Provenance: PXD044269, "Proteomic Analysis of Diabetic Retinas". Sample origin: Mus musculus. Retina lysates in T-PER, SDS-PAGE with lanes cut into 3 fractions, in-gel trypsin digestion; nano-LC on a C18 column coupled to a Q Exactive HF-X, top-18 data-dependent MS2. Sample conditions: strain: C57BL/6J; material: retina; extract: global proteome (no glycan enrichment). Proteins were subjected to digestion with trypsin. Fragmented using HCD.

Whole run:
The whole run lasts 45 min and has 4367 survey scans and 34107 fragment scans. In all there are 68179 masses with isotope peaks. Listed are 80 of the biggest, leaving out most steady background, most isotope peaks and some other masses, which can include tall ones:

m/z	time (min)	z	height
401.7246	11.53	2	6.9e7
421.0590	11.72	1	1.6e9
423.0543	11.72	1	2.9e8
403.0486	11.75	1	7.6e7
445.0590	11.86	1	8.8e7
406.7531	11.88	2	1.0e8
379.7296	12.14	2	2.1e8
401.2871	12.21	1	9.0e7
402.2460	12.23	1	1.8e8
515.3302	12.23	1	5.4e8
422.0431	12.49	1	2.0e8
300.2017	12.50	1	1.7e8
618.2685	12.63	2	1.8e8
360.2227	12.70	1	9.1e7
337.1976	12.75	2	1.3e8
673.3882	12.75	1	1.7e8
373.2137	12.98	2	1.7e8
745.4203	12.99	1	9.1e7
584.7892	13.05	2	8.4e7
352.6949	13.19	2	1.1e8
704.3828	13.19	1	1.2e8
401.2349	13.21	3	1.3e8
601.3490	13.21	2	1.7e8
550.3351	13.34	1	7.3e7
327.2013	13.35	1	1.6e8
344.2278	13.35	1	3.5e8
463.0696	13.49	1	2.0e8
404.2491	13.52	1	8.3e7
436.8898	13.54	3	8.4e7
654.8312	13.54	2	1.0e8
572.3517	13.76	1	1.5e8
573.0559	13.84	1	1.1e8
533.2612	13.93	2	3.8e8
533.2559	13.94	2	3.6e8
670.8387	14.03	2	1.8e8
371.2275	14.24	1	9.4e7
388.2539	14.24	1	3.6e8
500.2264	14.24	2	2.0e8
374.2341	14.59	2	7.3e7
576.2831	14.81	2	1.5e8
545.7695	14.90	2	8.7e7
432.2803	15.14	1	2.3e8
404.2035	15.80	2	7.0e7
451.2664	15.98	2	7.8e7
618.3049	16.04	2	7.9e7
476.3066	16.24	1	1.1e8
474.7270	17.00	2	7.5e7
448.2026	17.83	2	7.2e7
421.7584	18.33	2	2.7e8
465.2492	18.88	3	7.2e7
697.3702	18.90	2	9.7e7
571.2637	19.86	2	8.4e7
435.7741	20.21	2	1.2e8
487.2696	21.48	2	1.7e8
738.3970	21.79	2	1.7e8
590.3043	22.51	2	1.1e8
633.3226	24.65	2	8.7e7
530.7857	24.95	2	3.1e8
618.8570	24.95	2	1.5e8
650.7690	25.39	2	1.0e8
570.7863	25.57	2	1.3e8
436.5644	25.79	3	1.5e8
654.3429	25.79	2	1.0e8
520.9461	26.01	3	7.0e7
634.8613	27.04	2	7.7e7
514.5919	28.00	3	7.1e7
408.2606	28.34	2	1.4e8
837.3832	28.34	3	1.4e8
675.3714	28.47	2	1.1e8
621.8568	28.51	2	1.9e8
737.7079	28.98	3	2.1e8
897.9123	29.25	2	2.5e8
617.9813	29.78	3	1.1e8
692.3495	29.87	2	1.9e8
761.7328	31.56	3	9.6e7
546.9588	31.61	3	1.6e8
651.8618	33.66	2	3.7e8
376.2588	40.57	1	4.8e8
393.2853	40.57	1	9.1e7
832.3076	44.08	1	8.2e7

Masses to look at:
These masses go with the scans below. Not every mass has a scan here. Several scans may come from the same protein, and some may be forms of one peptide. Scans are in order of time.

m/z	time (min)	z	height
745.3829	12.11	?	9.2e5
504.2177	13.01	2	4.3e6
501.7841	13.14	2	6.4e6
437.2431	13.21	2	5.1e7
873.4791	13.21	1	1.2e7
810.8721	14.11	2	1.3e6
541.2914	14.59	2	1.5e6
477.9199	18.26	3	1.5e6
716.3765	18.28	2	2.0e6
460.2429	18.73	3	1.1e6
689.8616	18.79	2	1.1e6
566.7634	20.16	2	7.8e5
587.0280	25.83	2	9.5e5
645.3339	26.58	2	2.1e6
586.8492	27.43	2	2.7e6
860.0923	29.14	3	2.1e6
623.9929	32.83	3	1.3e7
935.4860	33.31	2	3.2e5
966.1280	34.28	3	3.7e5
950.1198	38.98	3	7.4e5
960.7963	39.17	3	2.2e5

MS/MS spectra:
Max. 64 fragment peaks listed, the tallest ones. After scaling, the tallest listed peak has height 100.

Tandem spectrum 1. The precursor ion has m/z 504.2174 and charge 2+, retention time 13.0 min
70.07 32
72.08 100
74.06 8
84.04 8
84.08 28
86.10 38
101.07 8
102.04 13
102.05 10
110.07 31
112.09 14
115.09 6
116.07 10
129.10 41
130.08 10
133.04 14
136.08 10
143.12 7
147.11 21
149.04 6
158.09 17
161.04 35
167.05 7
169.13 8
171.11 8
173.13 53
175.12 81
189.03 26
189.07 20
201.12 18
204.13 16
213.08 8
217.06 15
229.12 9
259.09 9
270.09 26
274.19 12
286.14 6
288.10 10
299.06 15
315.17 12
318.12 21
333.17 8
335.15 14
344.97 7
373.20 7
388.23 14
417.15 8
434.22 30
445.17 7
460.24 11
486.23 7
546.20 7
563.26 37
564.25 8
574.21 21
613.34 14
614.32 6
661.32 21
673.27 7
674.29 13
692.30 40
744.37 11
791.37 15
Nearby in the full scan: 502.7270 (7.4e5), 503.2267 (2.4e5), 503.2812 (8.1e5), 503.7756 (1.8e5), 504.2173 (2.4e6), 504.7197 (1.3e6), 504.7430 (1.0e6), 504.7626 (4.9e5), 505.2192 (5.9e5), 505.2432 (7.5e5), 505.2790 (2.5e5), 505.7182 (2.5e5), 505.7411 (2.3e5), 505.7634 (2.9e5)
Rank 1: M(+15.99)S(-18.01)VEEVC(+57.02)R (fairly high)
Source protein: Sodium/potassium-transporting ATPase subunit alpha-3 (Atp1a3, Q6PIC6)
Assigned peaks: 72.08 -> immonium V; 84.04 -> immonium E-H2O; 102.05 -> immonium E; 112.09 -> immonium R-NH3; 133.04 -> immonium C(cam); 158.09 -> y1-NH3; 175.12 -> y1; 189.07 -> a2; 217.06 -> b2; 318.12 -> y2-NH3; 335.15 -> y2; 434.22 -> y3; 445.17 -> b4; 563.26 -> y4; 574.21 -> b5; 674.29 -> y5-H2O; 692.30 -> y5; 791.37 -> y6

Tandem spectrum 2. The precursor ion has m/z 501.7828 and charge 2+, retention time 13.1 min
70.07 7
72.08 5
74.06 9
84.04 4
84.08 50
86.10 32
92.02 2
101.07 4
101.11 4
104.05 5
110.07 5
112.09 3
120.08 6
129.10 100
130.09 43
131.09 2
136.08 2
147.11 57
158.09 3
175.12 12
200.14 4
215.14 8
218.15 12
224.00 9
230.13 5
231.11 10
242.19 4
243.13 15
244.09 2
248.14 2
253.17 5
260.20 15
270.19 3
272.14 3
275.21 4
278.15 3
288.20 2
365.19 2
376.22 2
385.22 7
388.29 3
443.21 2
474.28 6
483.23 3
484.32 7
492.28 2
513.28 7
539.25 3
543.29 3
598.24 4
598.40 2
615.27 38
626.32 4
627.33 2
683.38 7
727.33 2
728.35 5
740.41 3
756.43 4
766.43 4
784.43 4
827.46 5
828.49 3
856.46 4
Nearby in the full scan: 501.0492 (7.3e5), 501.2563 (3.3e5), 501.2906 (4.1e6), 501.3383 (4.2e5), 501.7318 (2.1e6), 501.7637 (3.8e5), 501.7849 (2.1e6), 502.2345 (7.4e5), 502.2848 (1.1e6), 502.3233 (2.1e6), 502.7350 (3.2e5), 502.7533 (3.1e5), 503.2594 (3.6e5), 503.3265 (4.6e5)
Rank 1: RDLDDLKK (fairly high)
Source protein: Sodium/potassium-transporting ATPase subunit alpha-3 (Atp1a3, Q6PIC6)
Assigned peaks: 84.08 -> immonium K-NH3; 86.10 -> immonium L/I; 101.11 -> immonium K; 112.09 -> immonium R-NH3; 129.10 -> y1-H2O; 130.09 -> y1-NH3; 131.09 -> y1-NH3 M+1; 147.11 -> y1; 272.14 -> b2; 275.21 -> y2; 385.22 -> b3; 388.29 -> y3; 483.23 -> b4-NH3; 598.24 -> b5-NH3; 615.27 -> b5; 728.35 -> b6; 856.46 -> b7

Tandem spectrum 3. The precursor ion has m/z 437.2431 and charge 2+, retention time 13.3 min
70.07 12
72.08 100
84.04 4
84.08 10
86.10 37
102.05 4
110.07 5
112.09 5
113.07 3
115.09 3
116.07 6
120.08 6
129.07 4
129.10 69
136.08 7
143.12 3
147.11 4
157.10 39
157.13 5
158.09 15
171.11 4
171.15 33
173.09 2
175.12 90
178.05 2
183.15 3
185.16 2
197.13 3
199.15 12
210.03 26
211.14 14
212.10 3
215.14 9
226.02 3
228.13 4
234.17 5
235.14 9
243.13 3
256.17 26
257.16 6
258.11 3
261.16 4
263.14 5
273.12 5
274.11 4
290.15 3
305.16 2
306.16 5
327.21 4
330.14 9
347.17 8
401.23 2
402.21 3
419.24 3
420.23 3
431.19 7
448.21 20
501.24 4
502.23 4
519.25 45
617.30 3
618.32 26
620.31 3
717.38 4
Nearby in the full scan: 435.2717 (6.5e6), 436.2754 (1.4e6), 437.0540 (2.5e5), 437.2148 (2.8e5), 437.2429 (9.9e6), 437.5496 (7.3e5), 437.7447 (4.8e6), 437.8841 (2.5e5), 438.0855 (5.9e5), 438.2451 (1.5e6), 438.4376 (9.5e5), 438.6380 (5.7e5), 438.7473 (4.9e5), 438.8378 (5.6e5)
Rank 1: GVVVATGDR (high)
Source protein: Sodium/potassium-transporting ATPase subunit alpha-3 (Atp1a3, Q6PIC6)
Assigned peaks: 72.08 -> immonium V; 112.09 -> immonium R-NH3; 129.10 -> a2; 157.10 -> b2; 158.09 -> y1-NH3; 171.15 -> int. VV-CO; 173.09 -> int. AT; 175.12 -> y1; 199.15 -> int. VV; 256.17 -> b3; 273.12 -> y2-NH3; 290.15 -> y2; 330.14 -> y3-NH3; 347.17 -> y3; 431.19 -> y4-NH3; 448.21 -> y4; 501.24 -> y5-H2O; 502.23 -> y5-NH3; 519.25 -> y5; 618.32 -> y6; 717.38 -> y7

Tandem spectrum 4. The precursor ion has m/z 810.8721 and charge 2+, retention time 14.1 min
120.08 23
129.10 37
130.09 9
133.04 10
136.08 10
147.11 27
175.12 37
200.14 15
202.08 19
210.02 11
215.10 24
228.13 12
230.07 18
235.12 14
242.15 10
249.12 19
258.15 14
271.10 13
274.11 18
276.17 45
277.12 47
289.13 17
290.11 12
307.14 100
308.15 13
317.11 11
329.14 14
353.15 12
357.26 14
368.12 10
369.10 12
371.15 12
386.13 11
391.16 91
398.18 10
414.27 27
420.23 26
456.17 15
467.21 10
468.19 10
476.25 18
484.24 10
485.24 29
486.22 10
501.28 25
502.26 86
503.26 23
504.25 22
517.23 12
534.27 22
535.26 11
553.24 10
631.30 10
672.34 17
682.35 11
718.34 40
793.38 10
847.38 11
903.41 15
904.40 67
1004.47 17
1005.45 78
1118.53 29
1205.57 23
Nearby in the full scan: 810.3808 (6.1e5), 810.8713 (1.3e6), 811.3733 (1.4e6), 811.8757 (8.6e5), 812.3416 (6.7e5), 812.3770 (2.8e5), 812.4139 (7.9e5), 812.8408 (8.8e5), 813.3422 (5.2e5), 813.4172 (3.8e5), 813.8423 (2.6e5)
Rank 1: VDNSSLTGESEPQ(+0.98)TR (high)
Source protein: Sodium/potassium-transporting ATPase subunit alpha-3 (Atp1a3, Q6PIC6) (or a close relative)
Assigned peaks: 175.12 -> y1; 215.10 -> b2; 274.11 -> int. GES; 276.17 -> y2; 329.14 -> b3; 484.24 -> y4-H2O; 485.24 -> y4-NH3; 502.26 -> y4; 631.30 -> y5; 718.34 -> y6; 847.38 -> y7; 903.41 -> b9; 904.40 -> y8; 1005.45 -> y9; 1118.53 -> y10; 1205.57 -> y11

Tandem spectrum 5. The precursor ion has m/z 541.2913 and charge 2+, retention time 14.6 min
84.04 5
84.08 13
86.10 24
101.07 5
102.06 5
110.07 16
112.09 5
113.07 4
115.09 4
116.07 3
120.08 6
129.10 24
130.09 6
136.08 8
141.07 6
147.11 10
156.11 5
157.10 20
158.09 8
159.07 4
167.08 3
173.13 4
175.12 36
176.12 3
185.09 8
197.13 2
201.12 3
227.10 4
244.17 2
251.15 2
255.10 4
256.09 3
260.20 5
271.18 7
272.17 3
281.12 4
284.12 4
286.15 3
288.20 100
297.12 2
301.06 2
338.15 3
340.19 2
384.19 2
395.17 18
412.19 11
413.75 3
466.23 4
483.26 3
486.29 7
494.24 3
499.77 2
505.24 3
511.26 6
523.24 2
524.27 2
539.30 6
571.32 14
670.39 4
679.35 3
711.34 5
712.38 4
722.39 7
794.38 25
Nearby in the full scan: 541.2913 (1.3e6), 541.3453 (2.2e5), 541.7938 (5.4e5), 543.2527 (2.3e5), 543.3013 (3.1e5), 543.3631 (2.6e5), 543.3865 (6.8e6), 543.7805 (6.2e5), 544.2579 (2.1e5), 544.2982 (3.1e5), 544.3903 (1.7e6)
Rank 1: (+26.02)-GGDRVPADLR (medium) / (+26.02)-GGDRVPADIR (very low)
Leucine and isoleucine cannot be told apart here.
Source protein: Sodium/potassium-transporting ATPase subunit alpha-3 (Atp1a3, Q6PIC6) (or a close relative)
Assigned peaks for the leading candidate: 84.04 -> b1; 86.10 -> immonium L/I; 112.09 -> immonium R-NH3; 113.07 -> a2; 141.07 -> b2; 158.09 -> y1-NH3; 175.12 -> y1; 197.13 -> int. VP; 256.09 -> b3; 271.18 -> y2-NH3; 288.20 -> y2; 395.17 -> b4-NH3; 412.19 -> b4; 413.75 -> y7++; 494.24 -> b5-NH3; 499.77 -> y9++; 511.26 -> b5; 571.32 -> y5; 670.39 -> y6; 679.35 -> b7; 794.38 -> b8

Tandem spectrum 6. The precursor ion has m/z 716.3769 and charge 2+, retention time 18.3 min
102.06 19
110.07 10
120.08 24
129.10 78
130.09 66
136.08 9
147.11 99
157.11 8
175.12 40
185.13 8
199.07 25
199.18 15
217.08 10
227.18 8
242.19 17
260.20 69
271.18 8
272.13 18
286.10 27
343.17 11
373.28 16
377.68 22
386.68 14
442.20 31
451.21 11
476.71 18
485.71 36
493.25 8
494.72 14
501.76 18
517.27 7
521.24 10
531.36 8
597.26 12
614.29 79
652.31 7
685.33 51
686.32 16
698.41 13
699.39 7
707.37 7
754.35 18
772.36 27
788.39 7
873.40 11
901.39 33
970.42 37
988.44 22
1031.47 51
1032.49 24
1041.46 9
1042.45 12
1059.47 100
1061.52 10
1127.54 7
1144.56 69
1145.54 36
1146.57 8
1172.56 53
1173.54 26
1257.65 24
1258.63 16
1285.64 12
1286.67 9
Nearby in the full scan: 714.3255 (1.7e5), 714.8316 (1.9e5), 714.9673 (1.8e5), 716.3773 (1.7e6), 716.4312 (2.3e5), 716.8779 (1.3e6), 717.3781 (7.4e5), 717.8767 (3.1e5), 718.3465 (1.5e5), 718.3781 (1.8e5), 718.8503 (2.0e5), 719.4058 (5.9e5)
Rank 1: RDVAGDASESALLK (high)
Source protein: Sodium/potassium-transporting ATPase subunit alpha-3 (Atp1a3, Q6PIC6)
Assigned peaks: 102.06 -> immonium E; 129.10 -> y1-H2O; 130.09 -> y1-NH3; 147.11 -> y1; 185.13 -> int. AL; 199.07 -> int. SE-H2O; 199.18 -> int. LL-CO; 217.08 -> int. SE; 227.18 -> int. LL; 242.19 -> y2-H2O; 260.20 -> y2; 272.13 -> b2; 343.17 -> b7++; 373.28 -> y3; 377.68 -> b8-H2O++; 386.68 -> b8++; 442.20 -> b9-H2O++; 451.21 -> b9++; 485.71 -> b10-H2O++; 494.72 -> b10++; 521.24 -> b11-H2O++; 597.26 -> b6-NH3; 614.29 -> b6; 685.33 -> b7; 707.37 -> precursor-H2O++; 754.35 -> b8-H2O; 772.36 -> b8; 873.40 -> a9; 901.39 -> b9; 970.42 -> b10-H2O; 988.44 -> b10; 1041.46 -> b11-H2O; 1042.45 -> b11-NH3; 1059.47 -> b11; 1144.56 -> a12; 1172.56 -> b12; 1257.65 -> y13-H2O; 1258.63 -> y13-NH3; 1285.64 -> b13

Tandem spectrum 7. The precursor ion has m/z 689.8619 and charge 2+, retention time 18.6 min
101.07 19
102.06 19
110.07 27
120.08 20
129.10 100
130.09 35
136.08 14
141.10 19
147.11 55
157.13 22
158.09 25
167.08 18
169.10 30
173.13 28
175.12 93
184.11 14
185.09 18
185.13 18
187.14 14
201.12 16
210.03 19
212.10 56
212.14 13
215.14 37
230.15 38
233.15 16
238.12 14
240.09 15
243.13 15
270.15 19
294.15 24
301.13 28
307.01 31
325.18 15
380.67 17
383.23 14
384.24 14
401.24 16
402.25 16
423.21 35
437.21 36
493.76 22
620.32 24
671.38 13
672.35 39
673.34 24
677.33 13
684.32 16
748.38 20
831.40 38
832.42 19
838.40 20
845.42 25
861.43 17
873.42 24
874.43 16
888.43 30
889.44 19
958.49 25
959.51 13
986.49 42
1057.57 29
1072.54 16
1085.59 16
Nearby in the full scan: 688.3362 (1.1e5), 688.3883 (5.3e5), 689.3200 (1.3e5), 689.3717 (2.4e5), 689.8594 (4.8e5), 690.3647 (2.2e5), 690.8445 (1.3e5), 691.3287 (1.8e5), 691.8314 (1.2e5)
Rank 1: PNDNRYLLVM(+15.99)K (high)
Source protein: Sodium/potassium-transporting ATPase subunit alpha-3 (Atp1a3, Q6PIC6)
Assigned peaks: 129.10 -> y1-H2O; 130.09 -> y1-NH3; 136.08 -> immonium Y; 147.11 -> y1; 184.11 -> a2; 212.10 -> b2; 294.15 -> y2; 380.67 -> b6++; 437.21 -> b7++; 493.76 -> b8++; 845.42 -> a7; 873.42 -> b7; 986.49 -> b8; 1085.59 -> b9

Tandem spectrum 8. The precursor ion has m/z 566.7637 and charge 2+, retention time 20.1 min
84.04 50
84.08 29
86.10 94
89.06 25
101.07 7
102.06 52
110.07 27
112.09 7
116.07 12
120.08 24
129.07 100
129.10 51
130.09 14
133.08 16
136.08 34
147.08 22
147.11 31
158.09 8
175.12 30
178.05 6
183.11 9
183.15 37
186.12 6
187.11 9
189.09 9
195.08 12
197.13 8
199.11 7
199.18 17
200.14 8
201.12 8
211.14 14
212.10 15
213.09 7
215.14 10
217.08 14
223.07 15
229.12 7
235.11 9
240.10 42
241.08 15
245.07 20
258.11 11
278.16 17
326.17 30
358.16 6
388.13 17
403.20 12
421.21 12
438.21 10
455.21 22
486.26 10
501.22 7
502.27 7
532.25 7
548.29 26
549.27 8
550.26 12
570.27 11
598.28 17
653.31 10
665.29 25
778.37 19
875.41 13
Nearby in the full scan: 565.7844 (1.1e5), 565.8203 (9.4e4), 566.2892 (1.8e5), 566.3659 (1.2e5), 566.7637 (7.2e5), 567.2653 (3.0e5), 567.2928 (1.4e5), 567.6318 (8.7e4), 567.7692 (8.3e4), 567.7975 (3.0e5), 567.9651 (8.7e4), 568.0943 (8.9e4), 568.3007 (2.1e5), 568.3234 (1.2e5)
Rank 1: EQPLDEE(+14.02)MK (fairly high)
Source protein: Sodium/potassium-transporting ATPase subunit alpha-3 (Atp1a3, Q6PIC6)
Assigned peaks: 84.04 -> immonium E-H2O; 84.08 -> immonium K-NH3; 86.10 -> immonium L/I; 101.07 -> immonium Q; 102.06 -> a1; 129.10 -> y1-H2O; 130.09 -> y1-NH3; 147.11 -> y1; 240.10 -> b2-H2O; 241.08 -> b2-NH3; 258.11 -> b2; 278.16 -> y2; 326.17 -> int. PLD; 358.16 -> int. LDE; 388.13 -> int. DEE(+14.02); 403.20 -> y3-H2O; 421.21 -> y3; 438.21 -> y7++; 455.21 -> int. PLDE; 501.22 -> int. LDEE(+14.02); 532.25 -> y4-H2O; 550.26 -> y4; 665.29 -> y5; 778.37 -> y6; 875.41 -> y7

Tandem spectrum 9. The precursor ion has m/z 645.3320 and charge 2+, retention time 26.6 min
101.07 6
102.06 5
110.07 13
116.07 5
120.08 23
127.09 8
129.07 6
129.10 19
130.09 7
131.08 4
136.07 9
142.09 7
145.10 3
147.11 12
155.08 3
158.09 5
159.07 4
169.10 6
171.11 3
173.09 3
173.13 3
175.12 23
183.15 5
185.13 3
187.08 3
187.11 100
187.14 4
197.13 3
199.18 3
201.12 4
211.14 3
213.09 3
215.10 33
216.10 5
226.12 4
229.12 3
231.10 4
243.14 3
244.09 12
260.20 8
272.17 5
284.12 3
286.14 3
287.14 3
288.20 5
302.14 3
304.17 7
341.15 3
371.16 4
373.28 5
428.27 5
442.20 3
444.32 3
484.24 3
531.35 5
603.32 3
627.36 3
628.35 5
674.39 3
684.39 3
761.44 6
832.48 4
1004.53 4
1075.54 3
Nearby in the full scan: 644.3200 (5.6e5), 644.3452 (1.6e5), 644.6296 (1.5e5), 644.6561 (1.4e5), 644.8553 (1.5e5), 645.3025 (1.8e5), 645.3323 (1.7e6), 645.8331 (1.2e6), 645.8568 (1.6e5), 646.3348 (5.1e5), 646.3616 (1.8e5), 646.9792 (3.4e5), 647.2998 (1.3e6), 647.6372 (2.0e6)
Against scan 6, the neutral mass is about 142.09 Da lighter. The peaks in common include that scan's y1, y2 and y3.
Rank 1: DVAGDASE(+14.02)SALLK (fairly high)
Source protein: Sodium/potassium-transporting ATPase subunit alpha-3 (Atp1a3, Q6PIC6)
Assigned peaks: 129.10 -> y1-H2O; 130.09 -> y1-NH3; 147.11 -> y1; 171.11 -> int. VA; 185.13 -> int. AL; 187.11 -> a2; 213.09 -> int. SE(+14.02)-H2O; 215.10 -> b2; 231.10 -> int. SE(+14.02); 244.09 -> int. AGD; 260.20 -> y2; 286.14 -> b3; 302.14 -> int. ASE(+14.02); 373.28 -> y3; 444.32 -> y4; 531.35 -> y5; 761.44 -> y7; 832.48 -> y8; 1004.53 -> y10; 1075.54 -> y11

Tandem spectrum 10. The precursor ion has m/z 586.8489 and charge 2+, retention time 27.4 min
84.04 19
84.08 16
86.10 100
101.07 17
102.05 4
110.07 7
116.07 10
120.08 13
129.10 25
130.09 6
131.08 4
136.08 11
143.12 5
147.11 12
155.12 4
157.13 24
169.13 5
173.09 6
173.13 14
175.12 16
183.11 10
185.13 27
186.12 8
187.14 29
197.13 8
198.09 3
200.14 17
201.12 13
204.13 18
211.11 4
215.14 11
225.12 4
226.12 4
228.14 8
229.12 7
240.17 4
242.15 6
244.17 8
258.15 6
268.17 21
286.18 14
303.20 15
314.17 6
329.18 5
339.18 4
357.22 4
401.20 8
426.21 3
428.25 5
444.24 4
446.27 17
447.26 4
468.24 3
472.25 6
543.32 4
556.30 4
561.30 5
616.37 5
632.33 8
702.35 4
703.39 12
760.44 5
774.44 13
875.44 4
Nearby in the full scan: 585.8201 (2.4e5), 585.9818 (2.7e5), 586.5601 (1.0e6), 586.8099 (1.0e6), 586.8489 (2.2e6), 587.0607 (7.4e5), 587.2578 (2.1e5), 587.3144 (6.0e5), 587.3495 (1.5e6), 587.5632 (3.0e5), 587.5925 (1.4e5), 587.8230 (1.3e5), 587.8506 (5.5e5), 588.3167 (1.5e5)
Rank 1: IATLASGLE(+14.02)VGK (fairly high)
Source protein: Sodium/potassium-transporting ATPase subunit alpha-3 (Atp1a3, Q6PIC6)
Assigned peaks: 84.08 -> immonium K-NH3; 86.10 -> immonium L/I; 129.10 -> y1-H2O; 130.09 -> y1-NH3; 147.11 -> y1; 157.13 -> a2; 173.09 -> int. AT; 185.13 -> b2; 186.12 -> y2-H2O; 187.14 -> int. TL-CO; 197.13 -> int. TL-H2O; 204.13 -> y2; 215.14 -> int. TL; 258.15 -> int. SGL; 268.17 -> b3-H2O; 286.18 -> b3; 303.20 -> y3; 314.17 -> int. GLE(+14.02); 329.18 -> int. LASG; 357.22 -> int. ATLA; 428.25 -> y4-H2O; 446.27 -> y4; 616.37 -> y6; 703.39 -> y7; 774.44 -> y8

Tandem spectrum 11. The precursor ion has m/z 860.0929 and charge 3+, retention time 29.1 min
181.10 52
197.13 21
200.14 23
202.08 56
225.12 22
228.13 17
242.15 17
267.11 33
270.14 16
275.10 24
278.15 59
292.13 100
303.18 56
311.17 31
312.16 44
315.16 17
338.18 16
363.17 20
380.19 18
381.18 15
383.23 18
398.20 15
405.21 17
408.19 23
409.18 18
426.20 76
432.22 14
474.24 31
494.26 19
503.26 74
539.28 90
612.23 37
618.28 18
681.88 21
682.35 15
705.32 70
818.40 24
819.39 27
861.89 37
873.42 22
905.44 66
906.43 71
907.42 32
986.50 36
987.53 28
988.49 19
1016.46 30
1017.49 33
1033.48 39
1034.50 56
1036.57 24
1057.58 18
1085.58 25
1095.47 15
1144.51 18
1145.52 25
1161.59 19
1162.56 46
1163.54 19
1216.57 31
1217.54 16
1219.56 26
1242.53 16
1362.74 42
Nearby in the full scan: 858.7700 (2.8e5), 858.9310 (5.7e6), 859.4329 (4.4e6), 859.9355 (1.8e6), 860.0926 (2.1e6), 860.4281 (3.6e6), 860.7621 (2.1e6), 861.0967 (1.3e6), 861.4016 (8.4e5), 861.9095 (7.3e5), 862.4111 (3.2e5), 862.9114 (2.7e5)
Rank 1: YQLSIHETEDPNDNRYLLVMK (low)
Source protein: Sodium/potassium-transporting ATPase subunit alpha-3 (Atp1a3, Q6PIC6), if the peptide is right
Assigned peaks: 275.10 -> b2-NH3; 278.15 -> y2; 292.13 -> b2; 405.21 -> b3; 474.24 -> b4-H2O; 681.88 -> y11++; 705.32 -> b12-H2O++; 1216.57 -> b10; 1362.74 -> y11

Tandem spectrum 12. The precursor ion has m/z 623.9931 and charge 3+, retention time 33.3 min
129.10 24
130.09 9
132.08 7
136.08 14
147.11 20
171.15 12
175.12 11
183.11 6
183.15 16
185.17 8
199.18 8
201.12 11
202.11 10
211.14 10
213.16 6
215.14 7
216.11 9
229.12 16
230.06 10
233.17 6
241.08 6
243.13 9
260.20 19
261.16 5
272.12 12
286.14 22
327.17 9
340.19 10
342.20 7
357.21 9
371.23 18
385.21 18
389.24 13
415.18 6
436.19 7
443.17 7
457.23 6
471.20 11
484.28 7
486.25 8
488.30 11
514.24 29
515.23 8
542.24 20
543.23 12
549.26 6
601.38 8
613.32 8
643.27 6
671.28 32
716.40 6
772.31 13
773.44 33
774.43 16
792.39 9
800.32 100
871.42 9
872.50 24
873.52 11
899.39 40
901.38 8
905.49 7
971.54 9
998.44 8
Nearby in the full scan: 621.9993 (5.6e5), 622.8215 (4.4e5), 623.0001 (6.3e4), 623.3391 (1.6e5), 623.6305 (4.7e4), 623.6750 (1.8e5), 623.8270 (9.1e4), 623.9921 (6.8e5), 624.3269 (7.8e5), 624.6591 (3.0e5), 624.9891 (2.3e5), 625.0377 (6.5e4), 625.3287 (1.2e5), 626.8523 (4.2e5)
Rank 1: M(+15.99)QVNAE(-18.01)EVVVGDLVEIK (low) / M(+15.99)QVNAEE(-18.01)VVVGDLVEIK (very low)
The peaks do not settle the modification site.
Source protein: Sodium/potassium-transporting ATPase subunit alpha-3 (Atp1a3, Q6PIC6), if the peptide is right
Assigned peaks for the leading candidate: 129.10 -> y1-H2O; 130.09 -> y1-NH3; 147.11 -> y1; 185.17 -> int. LV-CO; 201.12 -> int. EV-CO; 213.16 -> int. LV; 215.14 -> int. EI-CO; 229.12 -> int. EV; 241.08 -> int. E(-18.01)E; 243.13 -> int. EI; 260.20 -> y2; 286.14 -> int. GDL; 342.20 -> int. LVE; 371.23 -> y3-H2O; 385.21 -> int. VGDL; 389.24 -> y3; 457.23 -> int. DLVE; 471.20 -> b4-H2O; 488.30 -> y4; 542.24 -> b5-H2O; 543.23 -> b5-NH3; 601.38 -> y5; 671.28 -> b6; 773.44 -> y7; 800.32 -> b7; 872.50 -> y8; 899.39 -> b8; 998.44 -> b9

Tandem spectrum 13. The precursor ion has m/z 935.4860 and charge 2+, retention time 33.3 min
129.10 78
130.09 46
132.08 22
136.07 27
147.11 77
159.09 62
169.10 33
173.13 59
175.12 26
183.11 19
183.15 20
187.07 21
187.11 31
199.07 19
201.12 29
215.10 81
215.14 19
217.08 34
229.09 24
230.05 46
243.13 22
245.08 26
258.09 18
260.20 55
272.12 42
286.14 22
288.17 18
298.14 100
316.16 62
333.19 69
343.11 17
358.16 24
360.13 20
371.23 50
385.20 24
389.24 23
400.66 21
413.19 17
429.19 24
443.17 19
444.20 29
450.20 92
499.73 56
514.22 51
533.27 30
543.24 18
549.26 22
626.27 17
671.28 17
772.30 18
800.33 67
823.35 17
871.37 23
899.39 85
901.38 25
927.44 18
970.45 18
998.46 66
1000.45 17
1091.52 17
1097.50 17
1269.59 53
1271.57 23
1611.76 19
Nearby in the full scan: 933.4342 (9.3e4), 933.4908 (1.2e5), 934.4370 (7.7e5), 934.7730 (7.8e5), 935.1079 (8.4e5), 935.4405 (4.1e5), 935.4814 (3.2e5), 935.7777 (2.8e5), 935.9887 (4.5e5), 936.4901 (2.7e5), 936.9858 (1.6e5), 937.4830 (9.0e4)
Rank 1: M(+15.99)QVNAE(-18.01)EVVVGDLVEIK (low) / M(+15.99)QVNAEE(-18.01)VVVGDLVEIK (very low)
The peaks do not settle the modification site.
Source protein: Sodium/potassium-transporting ATPase subunit alpha-3 (Atp1a3, Q6PIC6), if the peptide is right
Assigned peaks for the leading candidate: 129.10 -> y1-H2O; 130.09 -> y1-NH3; 147.11 -> y1; 258.09 -> b2-H2O; 260.20 -> y2; 286.14 -> int. GDL; 371.23 -> y3-H2O; 389.24 -> y3; 671.28 -> b6; 800.33 -> b7; 899.39 -> b8; 998.46 -> b9; 1269.59 -> b12

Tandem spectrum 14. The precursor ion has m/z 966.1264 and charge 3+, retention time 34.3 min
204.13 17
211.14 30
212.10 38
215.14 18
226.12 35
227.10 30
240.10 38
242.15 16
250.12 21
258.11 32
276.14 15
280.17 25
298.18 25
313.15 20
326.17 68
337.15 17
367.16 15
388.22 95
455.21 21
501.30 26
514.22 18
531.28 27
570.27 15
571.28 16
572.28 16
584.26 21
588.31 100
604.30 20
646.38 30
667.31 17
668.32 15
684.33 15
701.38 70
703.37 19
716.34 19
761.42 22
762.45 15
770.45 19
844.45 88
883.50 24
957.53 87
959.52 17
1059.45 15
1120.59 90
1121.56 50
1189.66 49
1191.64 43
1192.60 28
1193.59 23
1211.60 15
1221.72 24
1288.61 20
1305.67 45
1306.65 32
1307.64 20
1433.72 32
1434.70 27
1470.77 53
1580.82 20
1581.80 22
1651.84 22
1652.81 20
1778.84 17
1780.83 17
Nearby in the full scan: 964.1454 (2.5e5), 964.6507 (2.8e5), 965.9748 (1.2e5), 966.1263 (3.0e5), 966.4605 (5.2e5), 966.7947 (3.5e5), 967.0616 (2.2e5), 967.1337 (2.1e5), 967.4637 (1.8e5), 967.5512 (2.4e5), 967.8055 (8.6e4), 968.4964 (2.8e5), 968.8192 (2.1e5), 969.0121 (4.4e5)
Rank 1: EQPLDEEM(+15.99)KEAFQNAYLE(+14.02)LGGLGER (fairly high)
Source protein: Sodium/potassium-transporting ATPase subunit alpha-3 (Atp1a3, Q6PIC6)
Assigned peaks: 240.10 -> b2-H2O; 258.11 -> b2; 326.17 -> int. PLD; 337.15 -> b3-H2O; 455.21 -> int. PLDE; 531.28 -> y5; 571.28 -> y6-NH3; 584.26 -> int. PLDEE; 588.31 -> y6; 701.38 -> y7; 844.45 -> y8; 957.53 -> y9; 1120.59 -> y10; 1191.64 -> y11; 1288.61 -> b23-NH3++; 1305.67 -> y12; 1433.72 -> y13; 1580.82 -> y14; 1651.84 -> y15

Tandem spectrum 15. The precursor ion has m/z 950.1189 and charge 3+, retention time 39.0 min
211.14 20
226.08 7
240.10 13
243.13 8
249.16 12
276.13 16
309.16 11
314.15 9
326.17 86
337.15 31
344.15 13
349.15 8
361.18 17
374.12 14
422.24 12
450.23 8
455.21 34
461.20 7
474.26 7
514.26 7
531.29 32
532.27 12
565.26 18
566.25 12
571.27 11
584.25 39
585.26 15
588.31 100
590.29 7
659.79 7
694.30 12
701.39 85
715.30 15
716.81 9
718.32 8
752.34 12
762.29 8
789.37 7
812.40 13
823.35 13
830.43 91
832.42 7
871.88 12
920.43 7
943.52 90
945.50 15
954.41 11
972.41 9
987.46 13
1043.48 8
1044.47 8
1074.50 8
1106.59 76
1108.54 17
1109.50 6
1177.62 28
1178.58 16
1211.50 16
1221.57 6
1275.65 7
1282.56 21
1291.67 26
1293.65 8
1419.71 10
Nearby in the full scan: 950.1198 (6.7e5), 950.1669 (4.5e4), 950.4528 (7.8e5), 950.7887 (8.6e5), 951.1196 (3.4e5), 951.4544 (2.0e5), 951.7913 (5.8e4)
Relative to scan 14, the neutral mass is about 48.02 Da lighter. Shared peaks include that scan's y5, y6 and y7.
Rank 1: (-18.01)-EQPLDEEMKEAFQNAYLELGGLGER (low)
Source protein: Sodium/potassium-transporting ATPase subunit alpha-3 (Atp1a3, Q6PIC6), if the peptide is right
Assigned peaks: 211.14 -> int. PL; 240.10 -> b2; 276.13 -> int. FQ; 309.16 -> a3; 314.15 -> int. QNA; 326.17 -> int. PLD; 337.15 -> b3; 344.15 -> y3-NH3; 349.15 -> int. NAY; 361.18 -> y3; 422.24 -> a4; 450.23 -> b4; 455.21 -> int. PLDE; 474.26 -> y4; 514.26 -> y5-NH3; 531.29 -> y5; 565.26 -> b5; 584.25 -> int. PLDEE; 588.31 -> y6; 694.30 -> b6; 701.39 -> y7; 715.30 -> int. PLDEEM; 823.35 -> b7; 830.43 -> y8; 871.88 -> b15++; 943.52 -> y9; 1106.59 -> y10; 1177.62 -> y11; 1282.56 -> b11; 1291.67 -> y12; 1419.71 -> y13

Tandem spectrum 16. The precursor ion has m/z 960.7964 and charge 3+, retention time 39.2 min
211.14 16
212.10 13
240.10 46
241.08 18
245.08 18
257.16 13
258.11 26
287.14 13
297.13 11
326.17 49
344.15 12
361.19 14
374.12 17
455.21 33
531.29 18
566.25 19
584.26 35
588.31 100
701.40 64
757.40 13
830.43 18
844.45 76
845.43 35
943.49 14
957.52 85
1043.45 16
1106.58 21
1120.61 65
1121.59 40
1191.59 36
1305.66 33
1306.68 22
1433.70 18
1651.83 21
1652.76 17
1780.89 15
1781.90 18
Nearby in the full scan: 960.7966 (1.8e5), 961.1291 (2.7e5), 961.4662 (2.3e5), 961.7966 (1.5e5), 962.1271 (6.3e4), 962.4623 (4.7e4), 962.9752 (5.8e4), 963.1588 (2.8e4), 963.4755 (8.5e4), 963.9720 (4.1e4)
Rank 1: EQPLDEEMKEAFQNAYLE(+14.02)LGGLGER (low)
Source protein: Sodium/potassium-transporting ATPase subunit alpha-3 (Atp1a3, Q6PIC6), if the peptide is right
Assigned peaks: 211.14 -> int. PL; 240.10 -> b2-H2O; 241.08 -> b2-NH3; 245.08 -> int. DE; 258.11 -> b2; 287.14 -> y2-NH3; 361.19 -> y3; 455.21 -> int. PLDE; 531.29 -> y5; 566.25 -> b5-NH3; 584.26 -> int. PLDEE; 588.31 -> y6; 701.40 -> y7; 844.45 -> y8; 957.52 -> y9; 1120.61 -> y10; 1305.66 -> y12; 1651.83 -> y15; 1780.89 -> y16; 1781.90 -> y16 M+1

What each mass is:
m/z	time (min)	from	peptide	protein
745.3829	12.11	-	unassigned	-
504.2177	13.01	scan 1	M(+15.99)S(-18.01)VEEVC(+57.02)R	Atp1a3
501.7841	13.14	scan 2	RDLDDLKK	Atp1a3
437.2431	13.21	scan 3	GVVVATGDR	Atp1a3
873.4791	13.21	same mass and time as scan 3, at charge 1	GVVVATGDR	Atp1a3
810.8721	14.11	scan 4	VDNSSLTGESEPQ(+0.98)TR	Atp1a3 (or a close relative)
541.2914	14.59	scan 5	(+26.02)-GGDRVPADLR (I or L uncertain)	Atp1a3 (or a close relative)
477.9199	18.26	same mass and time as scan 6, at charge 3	RDVAGDASESALLK	Atp1a3
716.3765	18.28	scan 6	RDVAGDASESALLK	Atp1a3
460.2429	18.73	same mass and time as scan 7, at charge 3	PNDNRYLLVM(+15.99)K	Atp1a3
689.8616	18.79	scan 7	PNDNRYLLVM(+15.99)K	Atp1a3
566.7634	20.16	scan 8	EQPLDEE(+14.02)MK	Atp1a3
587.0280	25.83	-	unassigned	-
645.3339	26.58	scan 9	DVAGDASE(+14.02)SALLK	Atp1a3
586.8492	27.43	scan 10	IATLASGLE(+14.02)VGK	Atp1a3
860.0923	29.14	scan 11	YQLSIHETEDPNDNRYLLVMK (uncertain)	Atp1a3, if the peptide is right
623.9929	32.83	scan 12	M(+15.99)QVNAE(-18.01)EVVVGDLVEIK (only a guess)	Atp1a3, if the peptide is right
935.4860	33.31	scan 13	M(+15.99)QVNAE(-18.01)EVVVGDLVEIK (only a guess)	Atp1a3, if the peptide is right
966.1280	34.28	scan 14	EQPLDEEM(+15.99)KEAFQNAYLE(+14.02)LGGLGER	Atp1a3
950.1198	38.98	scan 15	(-18.01)-EQPLDEEMKEAFQNAYLELGGLGER (uncertain)	Atp1a3, if the peptide is right
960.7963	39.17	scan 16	EQPLDEEMKEAFQNAYLE(+14.02)LGGLGER (only a guess)	Atp1a3, if the peptide is right

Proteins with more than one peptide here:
- Scans 1, 2, 3, 4, 5, 6, 7, 8, 9, 10 and 14: 11 peptides of Sodium/potassium-transporting ATPase subunit alpha-3 (Atp1a3, Q6PIC6). These scans cover residues 20-27, 36-43, 185-194, 203-217, 246-254, 260-271, 435-448, 488-498 and 517-541 of its 1013 residues. 2 of the peptides could also come from a close relative. Scans 11, 12, 13, 15 and 16 may belong here too.